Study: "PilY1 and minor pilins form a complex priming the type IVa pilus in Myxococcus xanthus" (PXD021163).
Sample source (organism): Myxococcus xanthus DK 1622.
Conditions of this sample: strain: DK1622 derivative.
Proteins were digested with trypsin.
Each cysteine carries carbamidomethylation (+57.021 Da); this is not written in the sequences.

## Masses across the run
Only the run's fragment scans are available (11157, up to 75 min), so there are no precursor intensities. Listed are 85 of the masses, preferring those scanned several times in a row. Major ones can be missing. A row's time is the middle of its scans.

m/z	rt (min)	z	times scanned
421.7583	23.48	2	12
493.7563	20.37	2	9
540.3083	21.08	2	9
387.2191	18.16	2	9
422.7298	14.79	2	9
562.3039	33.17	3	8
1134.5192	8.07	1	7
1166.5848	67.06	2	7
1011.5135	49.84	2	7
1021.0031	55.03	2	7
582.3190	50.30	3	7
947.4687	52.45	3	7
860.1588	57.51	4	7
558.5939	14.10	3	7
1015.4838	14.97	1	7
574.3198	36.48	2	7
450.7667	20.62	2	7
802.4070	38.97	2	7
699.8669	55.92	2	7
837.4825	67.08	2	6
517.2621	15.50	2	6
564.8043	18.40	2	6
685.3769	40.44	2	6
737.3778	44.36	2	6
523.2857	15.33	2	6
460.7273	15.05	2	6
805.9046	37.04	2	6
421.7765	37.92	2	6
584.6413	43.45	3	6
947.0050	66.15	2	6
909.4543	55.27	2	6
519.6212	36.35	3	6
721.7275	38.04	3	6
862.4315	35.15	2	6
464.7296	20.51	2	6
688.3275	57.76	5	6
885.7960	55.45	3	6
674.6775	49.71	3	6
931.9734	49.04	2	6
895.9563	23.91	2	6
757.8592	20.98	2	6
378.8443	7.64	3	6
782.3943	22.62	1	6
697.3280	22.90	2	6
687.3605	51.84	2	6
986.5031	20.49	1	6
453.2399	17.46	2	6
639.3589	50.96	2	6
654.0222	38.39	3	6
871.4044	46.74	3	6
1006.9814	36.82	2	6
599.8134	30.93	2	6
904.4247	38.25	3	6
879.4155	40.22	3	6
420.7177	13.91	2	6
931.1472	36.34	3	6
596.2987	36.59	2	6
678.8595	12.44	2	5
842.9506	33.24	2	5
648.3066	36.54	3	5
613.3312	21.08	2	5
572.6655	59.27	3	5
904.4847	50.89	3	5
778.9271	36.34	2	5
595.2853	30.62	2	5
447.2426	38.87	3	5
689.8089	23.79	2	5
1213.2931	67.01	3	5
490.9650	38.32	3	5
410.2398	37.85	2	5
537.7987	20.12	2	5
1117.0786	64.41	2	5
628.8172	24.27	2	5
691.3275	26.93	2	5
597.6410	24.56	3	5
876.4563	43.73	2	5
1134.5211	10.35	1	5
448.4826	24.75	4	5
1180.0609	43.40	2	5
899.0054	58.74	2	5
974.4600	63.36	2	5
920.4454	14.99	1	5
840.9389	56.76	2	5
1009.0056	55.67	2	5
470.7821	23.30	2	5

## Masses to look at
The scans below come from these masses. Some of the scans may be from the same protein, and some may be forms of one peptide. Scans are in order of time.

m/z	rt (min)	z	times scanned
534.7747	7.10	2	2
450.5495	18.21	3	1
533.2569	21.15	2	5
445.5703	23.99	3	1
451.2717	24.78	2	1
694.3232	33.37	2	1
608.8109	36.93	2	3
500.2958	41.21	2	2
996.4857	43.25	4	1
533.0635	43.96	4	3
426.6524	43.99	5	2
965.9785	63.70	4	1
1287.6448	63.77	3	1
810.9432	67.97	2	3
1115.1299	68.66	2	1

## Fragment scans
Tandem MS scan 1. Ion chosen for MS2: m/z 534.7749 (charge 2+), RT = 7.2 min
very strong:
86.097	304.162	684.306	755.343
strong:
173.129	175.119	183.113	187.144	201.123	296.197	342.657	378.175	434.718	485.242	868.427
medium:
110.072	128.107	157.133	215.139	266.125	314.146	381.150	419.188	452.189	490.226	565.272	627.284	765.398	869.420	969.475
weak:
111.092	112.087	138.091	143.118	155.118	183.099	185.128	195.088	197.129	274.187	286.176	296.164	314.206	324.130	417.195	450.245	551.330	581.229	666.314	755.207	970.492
Possible sequences:
* VTLAGHADER (prob. 0.99)
Peak identities:
304.162  y(2)
86.097  L/I immonium
755.343  y(7)
684.306  y(6)
173.129  a(2)
868.427  y(8)
201.123  b(2)
296.197  b(3)-H2O
378.175  y(7)^2+
485.242  y(9)^2+
434.718  y(8)^2+
175.119  y(1)
183.113  b(2)-H2O
342.657  y(6)^2+
187.144  int TL-CO
490.226  y(4)
627.284  y(5)
314.146  y(5)^2+
215.139  int TL
110.072  H immonium
969.475  y(9)
381.150  int GHAD
419.188  y(3)
266.125  int AGH
157.133  int LA-CO
185.128  int LA
195.088  int GH
314.206  b(3)
286.176  int TLA
324.130  int HAD
112.087  R-NH3 immonium
197.129  int TL-H2O

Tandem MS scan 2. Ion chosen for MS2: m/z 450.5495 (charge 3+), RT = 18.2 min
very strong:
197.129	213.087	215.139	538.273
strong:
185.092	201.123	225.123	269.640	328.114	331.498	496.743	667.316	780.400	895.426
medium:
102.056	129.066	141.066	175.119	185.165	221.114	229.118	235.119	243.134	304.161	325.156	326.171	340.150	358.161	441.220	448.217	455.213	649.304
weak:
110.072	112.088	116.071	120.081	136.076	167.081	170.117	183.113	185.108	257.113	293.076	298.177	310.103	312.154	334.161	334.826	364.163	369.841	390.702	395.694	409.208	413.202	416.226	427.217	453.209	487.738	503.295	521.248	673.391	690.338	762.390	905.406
Possible sequences:
* ELDPDIEPHER (prob. 0.99)
Peak identities:
538.273  y(4)
213.087  int DP
215.139  a(2)
269.640  y(4)^2+
331.498  y(8)^3+
225.123  b(2)-H2O
667.316  y(5)
185.092  int DP-CO
895.426  y(7)
201.123  int LD-CO
780.400  y(6)
496.743  y(8)^2+
328.114  int DPD
102.056  a(1)
325.156  y(5)-H2O^2+
175.119  y(1)
229.118  int LD
326.171  int LDP
358.161  b(3)
448.217  y(7)^2+
304.161  y(2)
441.220  y(3)
243.134  b(2)
455.213  b(4)
649.304  y(5)-H2O
221.114  y(3)^2+
340.150  b(3)-H2O
235.119  int PH
521.248  y(4)-NH3
334.161  y(5)^2+
110.072  H immonium
427.217  a(4)
390.702  y(6)^2+
364.163  int EPH
369.841  y(9)^3+
487.738  y(8)-H2O^2+
112.088  R-NH3 immonium
762.390  y(6)-H2O

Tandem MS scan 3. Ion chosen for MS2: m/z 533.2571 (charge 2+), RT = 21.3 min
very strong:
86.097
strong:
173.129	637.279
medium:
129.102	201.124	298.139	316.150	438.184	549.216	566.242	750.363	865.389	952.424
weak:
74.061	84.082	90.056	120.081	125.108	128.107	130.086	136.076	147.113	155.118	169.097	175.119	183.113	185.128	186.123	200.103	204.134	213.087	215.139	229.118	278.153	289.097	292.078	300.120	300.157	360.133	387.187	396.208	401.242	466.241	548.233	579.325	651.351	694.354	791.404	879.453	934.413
Possible sequences:
* LSDLAQCMK (prob. 0.99)
Peak identities:
86.097  L/I immonium
173.129  a(2)
637.279  y(5)
952.424  y(8)
201.124  b(2)
865.389  y(7)
316.150  b(3)
438.184  y(3)
129.102  y(1)-H2O
750.363  y(6)
298.139  b(3)-H2O
549.216  y(4)-NH3
566.242  y(4)
84.082  K-NH3 immonium
147.113  y(1)
360.133  int AQC
183.113  b(2)-H2O
229.118  int DL
278.153  y(2)
130.086  y(1)-NH3
548.233  y(4)-H2O
200.103  int AQ
934.413  y(8)-H2O
300.157  int DLA
387.187  int SDLA
289.097  int QC
185.128  int LA
292.078  int CM

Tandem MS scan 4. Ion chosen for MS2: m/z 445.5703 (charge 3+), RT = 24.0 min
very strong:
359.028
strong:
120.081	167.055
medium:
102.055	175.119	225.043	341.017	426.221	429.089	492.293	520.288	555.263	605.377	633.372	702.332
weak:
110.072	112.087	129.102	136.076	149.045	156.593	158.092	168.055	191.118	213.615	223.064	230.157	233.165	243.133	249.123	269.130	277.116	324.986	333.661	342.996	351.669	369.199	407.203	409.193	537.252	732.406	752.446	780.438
Possible sequences:
* RYSLLFEGGHR (prob. 0.99)
Peak identities:
120.081  F immonium
426.221  y(4)
633.372  b(5)
520.288  b(4)
555.263  y(5)
702.332  y(6)
175.119  y(1)
605.377  a(5)
492.293  a(4)
102.055  E immonium
269.130  y(5)-H2O^2+
780.438  b(6)
407.203  b(3)
537.252  y(5)-H2O
249.123  int FE-CO
752.446  a(6)
110.072  H immonium
369.199  y(3)
136.076  Y immonium
277.116  int FE
156.593  y(2)^2+
213.615  y(4)^2+
158.092  y(1)-NH3
409.193  y(4)-NH3
351.669  y(6)^2+
112.087  R-NH3 immonium

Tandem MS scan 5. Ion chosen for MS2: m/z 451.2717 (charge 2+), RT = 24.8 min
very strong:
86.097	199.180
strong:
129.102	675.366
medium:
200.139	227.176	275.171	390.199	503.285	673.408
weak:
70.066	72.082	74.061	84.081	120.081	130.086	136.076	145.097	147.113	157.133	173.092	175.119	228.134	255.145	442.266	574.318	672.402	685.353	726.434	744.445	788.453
Possible sequences:
* LITALDGAK (prob. 0.99)
Peak identities:
86.097  L/I immonium
199.180  a(2)
675.366  y(7)
129.102  y(1)-H2O
275.171  y(3)
227.176  b(2)
200.139  y(2)-H2O
390.199  y(4)
503.285  y(5)
574.318  y(6)
84.081  K-NH3 immonium
147.113  y(1)
173.092  int TA
788.453  y(8)
145.097  int TA-CO
130.086  y(1)-NH3
442.266  p-H2O^2+
74.061  T immonium

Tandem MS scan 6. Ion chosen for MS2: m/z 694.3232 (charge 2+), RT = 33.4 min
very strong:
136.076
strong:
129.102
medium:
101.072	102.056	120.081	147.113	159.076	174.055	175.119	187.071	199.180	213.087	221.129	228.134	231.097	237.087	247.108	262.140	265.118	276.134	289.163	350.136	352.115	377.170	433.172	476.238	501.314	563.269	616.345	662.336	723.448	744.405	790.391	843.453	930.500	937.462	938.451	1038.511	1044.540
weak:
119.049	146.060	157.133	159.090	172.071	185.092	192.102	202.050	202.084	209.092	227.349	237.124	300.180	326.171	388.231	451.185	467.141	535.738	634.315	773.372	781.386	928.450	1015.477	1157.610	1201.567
Possible sequences:
* DAYTFQVSVDDK (prob. 0.99)
Peak identities:
136.076  Y immonium
129.102  y(1)-H2O
563.269  y(5)
937.462  y(8)
1038.511  y(9)
120.081  F immonium
662.336  y(6)
262.140  y(2)
159.076  a(2)
377.170  y(3)
187.071  b(2)
265.118  int YT
350.136  b(3)
276.134  int FQ
433.172  b(4)-H2O
790.391  y(7)
247.108  int YT-H2O
101.072  Q immonium
476.238  y(4)
147.113  y(1)
228.134  int QV
451.185  b(4)
237.124  int YT-CO
1201.567  y(10)
773.372  y(7)-NH3

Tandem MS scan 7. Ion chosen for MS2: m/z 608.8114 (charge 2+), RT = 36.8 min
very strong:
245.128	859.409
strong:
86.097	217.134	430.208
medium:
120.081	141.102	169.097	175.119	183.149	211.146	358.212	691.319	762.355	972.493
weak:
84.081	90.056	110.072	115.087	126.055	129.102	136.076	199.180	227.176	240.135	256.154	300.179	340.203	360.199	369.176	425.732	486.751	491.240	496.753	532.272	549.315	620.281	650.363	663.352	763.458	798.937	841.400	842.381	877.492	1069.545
Possible sequences:
* FPIPAAEMNAR (prob. 0.99)
Peak identities:
859.409  y(8)
245.128  b(2)
86.097  L/I immonium
217.134  a(2)
430.208  y(8)^2+
183.149  int PI-CO
120.081  F immonium
972.493  y(9)
762.355  y(7)
691.319  y(6)
169.097  int PA
358.212  b(3)
141.102  int PA-CO
211.146  int PI
175.119  y(1)
491.240  y(4)
620.281  y(5)
842.381  y(8)-NH3
240.135  int PAA
369.176  int PAAE
1069.545  y(10)
486.751  y(9)^2+
340.203  b(3)-H2O
841.400  y(8)-H2O
360.199  y(3)

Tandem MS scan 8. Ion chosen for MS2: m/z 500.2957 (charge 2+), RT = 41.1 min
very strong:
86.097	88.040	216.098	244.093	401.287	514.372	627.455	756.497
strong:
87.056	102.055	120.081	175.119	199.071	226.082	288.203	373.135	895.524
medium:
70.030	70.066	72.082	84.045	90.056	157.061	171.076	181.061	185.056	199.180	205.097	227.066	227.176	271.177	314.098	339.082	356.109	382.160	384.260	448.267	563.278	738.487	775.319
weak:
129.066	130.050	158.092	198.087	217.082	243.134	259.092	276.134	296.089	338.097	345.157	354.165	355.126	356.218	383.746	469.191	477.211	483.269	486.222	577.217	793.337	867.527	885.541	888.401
Possible sequences:
* NEELILLR (prob. 0.99)
Peak identities:
86.097  L/I immonium
756.497  y(6)
627.455  y(5)
514.372  y(4)
216.098  a(2)
401.287  y(3)
244.093  b(2)
102.055  E immonium
175.119  y(1)
87.056  a(1)
226.082  b(2)-H2O
373.135  b(3)
288.203  y(2)
84.045  E-H2O immonium
227.066  b(2)-NH3
738.487  y(6)-H2O
227.176  int LI
356.109  b(3)-NH3
271.177  y(2)-NH3
384.260  y(3)-NH3
199.180  int LI-CO
885.541  y(7)
243.134  int EL
356.218  int ELI
486.222  b(4)
158.092  y(1)-NH3
259.092  int EE
867.527  y(7)-H2O
355.126  b(3)-H2O
469.191  b(4)-NH3

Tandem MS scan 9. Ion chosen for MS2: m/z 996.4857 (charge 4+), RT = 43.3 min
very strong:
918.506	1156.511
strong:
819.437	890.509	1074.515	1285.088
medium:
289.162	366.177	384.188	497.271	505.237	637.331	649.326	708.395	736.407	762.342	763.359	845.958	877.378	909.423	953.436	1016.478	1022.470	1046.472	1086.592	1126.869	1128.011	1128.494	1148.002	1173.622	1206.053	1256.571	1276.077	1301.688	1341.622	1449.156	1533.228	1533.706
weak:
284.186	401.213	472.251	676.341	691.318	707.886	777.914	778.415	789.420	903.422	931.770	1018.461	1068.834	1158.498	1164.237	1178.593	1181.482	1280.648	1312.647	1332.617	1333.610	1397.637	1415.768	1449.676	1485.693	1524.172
Possible sequences:
* RYLTDLGVPASQLGTVGYGETRPVNSASSEDAWSENR (prob. 0.99)
Peak identities:
918.506  b(8)
1156.511  y(21)^2+
1285.088  y(24)^2+
1074.515  b(31)^3+
890.509  a(8)
819.437  b(7)
1046.472  y(19)^2+
1128.011  y(20)^2+
762.342  y(6)
384.188  int PASQ
1206.053  y(22)^2+
1341.622  y(25)^2+
1301.688  b(12)
649.326  b(5)
1533.228  y(29)^2+
1276.077  y(24)-H2O^2+
1256.571  y(23)^2+
953.436  y(17)^2+
497.271  int PASQL
1148.002  y(21)-NH3^2+
1086.592  b(10)
877.378  y(7)
289.162  y(2)
1022.470  y(29)^3+
505.237  y(4)
1173.622  b(11)
1449.156  y(27)^2+
736.407  b(14)^2+
707.886  b(13)^2+
778.415  b(15)-NH3^2+
401.213  b(7)-H2O^2+
691.318  y(5)
1332.617  y(25)-H2O^2+
777.914  b(15)-H2O^2+

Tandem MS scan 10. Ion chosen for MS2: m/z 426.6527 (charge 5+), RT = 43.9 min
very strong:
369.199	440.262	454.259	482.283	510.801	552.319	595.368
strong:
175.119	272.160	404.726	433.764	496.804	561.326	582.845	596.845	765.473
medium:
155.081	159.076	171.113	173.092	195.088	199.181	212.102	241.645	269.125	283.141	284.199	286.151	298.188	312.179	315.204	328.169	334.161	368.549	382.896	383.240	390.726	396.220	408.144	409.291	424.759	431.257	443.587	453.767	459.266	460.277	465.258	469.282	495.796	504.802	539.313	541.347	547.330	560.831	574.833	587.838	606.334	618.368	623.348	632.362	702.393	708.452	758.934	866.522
Possible sequences:
* ERPTRPAVLTAATGLLLGHR (prob. 0.99)
Peak identities:
369.199  y(3)
482.283  y(4)
454.259  b(8)^2+
510.801  b(9)^2+
595.368  y(5)
552.319  b(10)-H2O^2+
596.845  b(11)^2+
561.326  b(10)^2+
175.119  y(1)
404.726  b(7)^2+
765.473  y(7)
433.764  y(8)^2+
272.160  int TGL
383.240  y(7)^2+
632.362  b(12)^2+
298.188  y(5)^2+
269.125  b(2)-NH3
702.393  b(14)-H2O^2+
460.277  y(9)-H2O^2+
173.092  int TA
286.151  b(2)
587.838  b(11)-H2O^2+
312.179  y(2)
469.282  y(9)^2+
866.522  y(8)
284.199  int AVL
708.452  y(6)
171.113  int AV
159.076  int TG
504.802  y(10)^2+
495.796  y(10)-H2O^2+
424.759  y(8)-H2O^2+
241.645  y(4)^2+
758.934  b(15)-H2O^2+
195.088  int GH
465.258  y(4)-NH3
155.081  int TA-H2O

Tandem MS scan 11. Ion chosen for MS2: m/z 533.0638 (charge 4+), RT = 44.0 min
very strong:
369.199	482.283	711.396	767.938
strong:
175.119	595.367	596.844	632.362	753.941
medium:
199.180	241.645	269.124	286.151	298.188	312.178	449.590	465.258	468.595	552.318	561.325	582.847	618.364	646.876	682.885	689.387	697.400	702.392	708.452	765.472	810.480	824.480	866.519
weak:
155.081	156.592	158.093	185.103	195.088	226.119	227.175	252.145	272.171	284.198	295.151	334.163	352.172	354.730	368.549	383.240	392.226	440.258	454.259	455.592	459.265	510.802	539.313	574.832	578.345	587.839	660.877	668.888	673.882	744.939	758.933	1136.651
Same neutral mass as scan 10, in a different charge state and at about the same time. Recurring here: scan 10's y(4), y(4)^2+, y(5), y(5)^2+, y(6), y(7), y(7)^2+ and y(8).
Possible sequences:
* ERPTRPAVLTAATGLLLGHR (prob. 0.99)
Peak identities:
711.396  b(14)^2+
482.283  y(4)
369.199  y(3)
767.938  b(15)^2+
595.367  y(5)
596.844  b(11)^2+
632.362  b(12)^2+
175.119  y(1)
561.325  b(10)^2+
765.472  y(7)
824.480  b(16)^2+
702.392  b(14)-H2O^2+
298.188  y(5)^2+
682.885  b(13)^2+
552.318  b(10)-H2O^2+
241.645  y(4)^2+
199.180  int LL-CO
708.452  y(6)
312.178  y(2)
286.151  b(2)
269.124  b(2)-NH3
866.519  y(8)
465.258  y(4)-NH3
510.802  b(9)^2+
195.088  int GH
758.933  b(15)-H2O^2+
352.172  y(3)-NH3
454.259  b(8)^2+
673.882  b(13)-H2O^2+
227.175  int LL
158.093  y(1)-NH3
587.839  b(11)-H2O^2+
295.151  y(2)-NH3
578.345  y(5)-NH3
383.240  y(7)^2+
354.730  y(6)^2+
156.592  y(2)^2+
185.103  y(3)^2+
455.592  b(13)^3+
284.198  int AVL

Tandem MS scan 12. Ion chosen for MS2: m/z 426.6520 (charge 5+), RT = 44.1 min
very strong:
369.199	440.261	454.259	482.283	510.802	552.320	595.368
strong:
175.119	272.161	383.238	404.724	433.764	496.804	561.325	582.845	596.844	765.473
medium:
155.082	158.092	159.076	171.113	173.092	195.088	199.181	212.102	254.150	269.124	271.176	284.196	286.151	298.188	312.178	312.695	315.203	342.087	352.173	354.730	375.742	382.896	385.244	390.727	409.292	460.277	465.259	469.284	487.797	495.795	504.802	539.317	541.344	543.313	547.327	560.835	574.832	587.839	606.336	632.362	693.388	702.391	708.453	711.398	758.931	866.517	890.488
Same neutral mass as scan 11, at another charge and at about the same time. Shared peaks include that scan's y(4), y(5), y(5)^2+, y(6), y(6)^2+, y(7), y(7)^2+ and y(8).
Possible sequences:
* ERPTRPAVLTAATGLLLGHR (prob. 0.99)
Peak identities:
369.199  y(3)
454.259  b(8)^2+
482.283  y(4)
510.802  b(9)^2+
552.320  b(10)-H2O^2+
595.368  y(5)
596.844  b(11)^2+
561.325  b(10)^2+
175.119  y(1)
404.724  b(7)^2+
433.764  y(8)^2+
765.473  y(7)
383.238  y(7)^2+
272.161  int TGL
702.391  b(14)-H2O^2+
632.362  b(12)^2+
173.092  int TA
460.277  y(9)-H2O^2+
269.124  b(2)-NH3
286.151  b(2)
469.284  y(9)^2+
708.453  y(6)
866.517  y(8)
298.188  y(5)^2+
354.730  y(6)^2+
587.839  b(11)-H2O^2+
284.196  int AVL
195.088  int GH
159.076  int TG
312.178  y(2)
352.173  y(3)-NH3
758.931  b(15)-H2O^2+
495.795  y(10)-H2O^2+
155.082  int TA-H2O
385.244  int AVLT
171.113  int AV
711.398  b(14)^2+
254.150  int TGL-H2O
504.802  y(10)^2+
890.488  b(8)-NH3
158.092  y(1)-NH3
465.259  y(4)-NH3

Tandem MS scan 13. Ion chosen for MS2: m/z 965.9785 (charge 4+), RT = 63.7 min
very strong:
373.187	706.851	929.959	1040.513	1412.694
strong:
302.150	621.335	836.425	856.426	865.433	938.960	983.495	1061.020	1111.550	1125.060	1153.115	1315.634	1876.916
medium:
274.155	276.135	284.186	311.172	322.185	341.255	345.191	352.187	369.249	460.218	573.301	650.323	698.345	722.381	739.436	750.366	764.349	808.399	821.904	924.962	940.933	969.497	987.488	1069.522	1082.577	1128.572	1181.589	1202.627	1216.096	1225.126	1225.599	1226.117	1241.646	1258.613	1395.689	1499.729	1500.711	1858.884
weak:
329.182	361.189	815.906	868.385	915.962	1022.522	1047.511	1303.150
Possible sequences:
* IAALLDEGHAHLGSAGESFPFQLSPGFAGFNTPTTFR (prob. 0.99)
Peak identities:
1412.694  y(13)
1040.513  y(9)
373.187  int PFQ
706.851  y(13)^2+
929.959  b(19)-H2O^2+
621.335  y(5)
1111.550  y(10)
938.960  b(19)^2+
865.433  b(18)^2+
836.425  y(7)
1876.916  b(19)
1125.060  b(22)^2+
302.150  int PGF
856.426  b(18)-H2O^2+
983.495  y(8)
1061.020  b(21)^2+
1315.634  y(12)
1499.729  y(14)
369.249  b(4)
698.345  y(13)-NH3^2+
722.381  y(6)
1216.096  b(24)-H2O^2+
573.301  int PFQLS
821.904  b(17)^2+
1258.613  y(11)
1181.589  b(23)^2+
750.366  y(14)^2+
1858.884  b(19)-H2O
322.185  y(2)
460.218  int FNTP
311.172  y(5)^2+
276.135  int FQ
1241.646  b(12)
987.488  b(20)^2+
341.255  a(4)
1225.126  b(24)^2+
1128.572  b(11)
329.182  int QLS

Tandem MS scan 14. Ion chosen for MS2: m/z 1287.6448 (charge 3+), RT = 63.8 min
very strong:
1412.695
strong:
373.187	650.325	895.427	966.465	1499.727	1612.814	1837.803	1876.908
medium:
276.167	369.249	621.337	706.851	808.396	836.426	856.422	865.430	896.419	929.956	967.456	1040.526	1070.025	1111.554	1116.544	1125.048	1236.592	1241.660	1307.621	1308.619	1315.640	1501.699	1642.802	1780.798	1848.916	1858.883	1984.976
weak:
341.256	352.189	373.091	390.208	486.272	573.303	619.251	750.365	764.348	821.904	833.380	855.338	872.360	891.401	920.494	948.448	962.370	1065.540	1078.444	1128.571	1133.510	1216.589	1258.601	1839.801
Same neutral mass as scan 13, in a different charge state and at about the same time. Shared peaks include scan 13's y(9), y(10), y(11), y(12), y(13), y(13)^2+, y(14) and y(14)^2+.
Possible sequences:
* IAALLDEGHAHLGSAGESFPFQLSPGFAGFNTPTTFR (prob. 0.90)
Peak identities:
1412.695  y(13)
1499.727  y(14)
966.465  y(8)-NH3
373.187  int PFQ
1876.908  b(19)
1612.814  y(15)
1040.526  y(9)
1111.554  y(10)
621.337  y(5)
1984.976  y(18)
1125.048  b(22)^2+
1858.883  b(19)-H2O
1315.640  y(12)
856.422  b(18)-H2O^2+
1241.660  b(12)
1848.916  a(19)
1642.802  b(17)
706.851  y(13)^2+
1116.544  b(22)-NH3^2+
836.426  y(7)
929.956  b(19)-H2O^2+
865.430  b(18)^2+
369.249  b(4)
1216.589  b(24)-NH3^2+
1128.571  b(11)
821.904  b(17)^2+
1258.601  y(11)
920.494  b(9)
750.365  y(14)^2+
573.303  int PFQLS
486.272  int PFQL
341.256  a(4)

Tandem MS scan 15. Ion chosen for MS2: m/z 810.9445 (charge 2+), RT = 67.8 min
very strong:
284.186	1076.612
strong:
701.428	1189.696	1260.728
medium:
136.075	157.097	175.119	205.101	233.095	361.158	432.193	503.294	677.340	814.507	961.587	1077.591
Possible sequences:
* TMQALDFLVVINTR (prob. 0.99)
Peak identities:
1076.612  y(9)
701.428  y(6)
1260.728  y(11)
1189.696  y(10)
961.587  y(8)
432.193  b(4)
814.507  y(7)
503.294  y(4)
205.101  a(2)
175.119  y(1)
233.095  b(2)
361.158  b(3)

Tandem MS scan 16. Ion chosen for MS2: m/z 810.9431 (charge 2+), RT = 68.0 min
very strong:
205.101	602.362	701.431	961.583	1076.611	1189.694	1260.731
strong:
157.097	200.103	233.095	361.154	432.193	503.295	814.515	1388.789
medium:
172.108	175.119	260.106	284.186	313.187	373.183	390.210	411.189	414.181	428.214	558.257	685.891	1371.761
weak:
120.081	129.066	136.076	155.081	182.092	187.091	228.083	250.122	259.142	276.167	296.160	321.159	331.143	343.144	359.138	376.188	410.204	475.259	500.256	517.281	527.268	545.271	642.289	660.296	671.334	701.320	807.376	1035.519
Same precursor as scan 15 and at about the same time. Shared peaks include that scan's y(1), y(4), y(6), y(7), y(8), y(9), y(10) and y(11).
Possible sequences:
* TMQALDFLVVINTR (prob. 0.99)
Peak identities:
1076.611  y(9)
961.583  y(8)
1189.694  y(10)
701.431  y(6)
602.362  y(5)
1260.731  y(11)
205.101  a(2)
814.515  y(7)
361.154  b(3)
503.295  y(4)
432.193  b(4)
233.095  b(2)
200.103  int QA
1388.789  y(12)
390.210  y(3)
260.106  int MQ
685.891  y(12)-H2O^2+
313.187  int QAL
175.119  y(1)
172.108  int QA-CO
1371.761  y(12)-NH3
373.183  y(3)-NH3
428.214  int QALD
414.181  b(4)-H2O
376.188  int LDF
120.081  F immonium
545.271  b(5)
276.167  y(2)
660.296  b(6)
331.143  int MQA
517.281  a(5)
807.376  b(7)
527.268  b(5)-H2O
475.259  int DFLV
642.289  b(6)-H2O
343.144  b(3)-H2O
259.142  y(2)-NH3

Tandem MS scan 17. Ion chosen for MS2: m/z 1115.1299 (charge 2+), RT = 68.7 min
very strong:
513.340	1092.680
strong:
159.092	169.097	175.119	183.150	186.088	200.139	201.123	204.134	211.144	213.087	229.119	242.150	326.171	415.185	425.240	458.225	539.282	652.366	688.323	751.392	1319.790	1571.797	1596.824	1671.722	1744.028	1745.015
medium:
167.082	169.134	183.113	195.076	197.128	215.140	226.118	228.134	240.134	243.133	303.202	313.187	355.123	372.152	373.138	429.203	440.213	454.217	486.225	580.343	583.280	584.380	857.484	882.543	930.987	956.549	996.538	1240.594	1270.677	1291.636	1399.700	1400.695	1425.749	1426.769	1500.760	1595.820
Possible sequences:
* DIEGAPIDVNLPIGQLAPIVGK (prob. 0.99)
Peak identities:
1092.680  y(11)
513.340  y(5)
326.171  int PID
201.123  a(2)
1319.790  y(13)
652.366  int PIDVNL
425.240  int PIDV
415.185  b(4)
229.119  b(2)
204.134  y(2)
1744.028  y(17)
539.282  int PIDVN
458.225  a(5)
303.202  y(3)
486.225  b(5)
580.343  int PIGQLA
226.118  int GAP
313.187  int QLA
584.380  y(6)
882.543  y(9)
583.280  b(6)

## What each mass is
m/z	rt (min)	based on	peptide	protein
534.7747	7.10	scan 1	VTLAGHADER	OmpA family protein (Q1D218)
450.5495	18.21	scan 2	ELDPDIEPHER	Lipoprotein (Q1D364)
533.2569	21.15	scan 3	LSDLAQCMK	OmpA family protein (Q1D218)
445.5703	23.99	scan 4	RYSLLFEGGHR	Lipoprotein (Q1D364)
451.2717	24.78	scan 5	LITALDGAK	Biopolymer transport protein, ExbD/TolR family (Q1DCC0)
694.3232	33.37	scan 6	DAYTFQVSVDDK	Lipoprotein (Q1D1U3)
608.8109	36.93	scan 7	FPIPAAEMNAR	Lipoprotein (Q1D364)
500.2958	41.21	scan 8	NEELILLR	Lipoprotein (Q1D364)
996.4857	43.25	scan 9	RYLTDLGVPASQLGTVGYGETRPVNSASSEDAWSENR	OmpA family protein (Q1D218)
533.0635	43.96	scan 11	ERPTRPAVLTAATGLLLGHR	Lipoprotein (Q1D364)
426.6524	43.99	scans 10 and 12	ERPTRPAVLTAATGLLLGHR	Lipoprotein (Q1D364)
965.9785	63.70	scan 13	IAALLDEGHAHLGSAGESFPFQLSPGFAGFNTPTTFR	Lipoprotein (Q1D364)
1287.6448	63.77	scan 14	IAALLDEGHAHLGSAGESFPFQLSPGFAGFNTPTTFR	Lipoprotein (Q1D364)
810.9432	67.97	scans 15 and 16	TMQALDFLVVINTR	Lipoprotein (Q1D364)
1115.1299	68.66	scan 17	DIEGAPIDVNLPIGQLAPIVGK	Lipoprotein (Q1D364)

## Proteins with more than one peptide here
- Scans 1, 3 and 9: 3 peptides of OmpA family protein (MXAN_5152, Q1D218). These scans cover residues 165-173, 179-188 and 207-243 of its 249 residues.
- Scans 2, 4, 7, 8, 10, 11, 12, 13, 14, 15, 16 and 17: 8 peptides of Lipoprotein (MXAN_4747, Q1D364). These scans cover residues 40-59, 147-182, 189-225, 345-352, 399-409 and 425-446 of its 447 residues.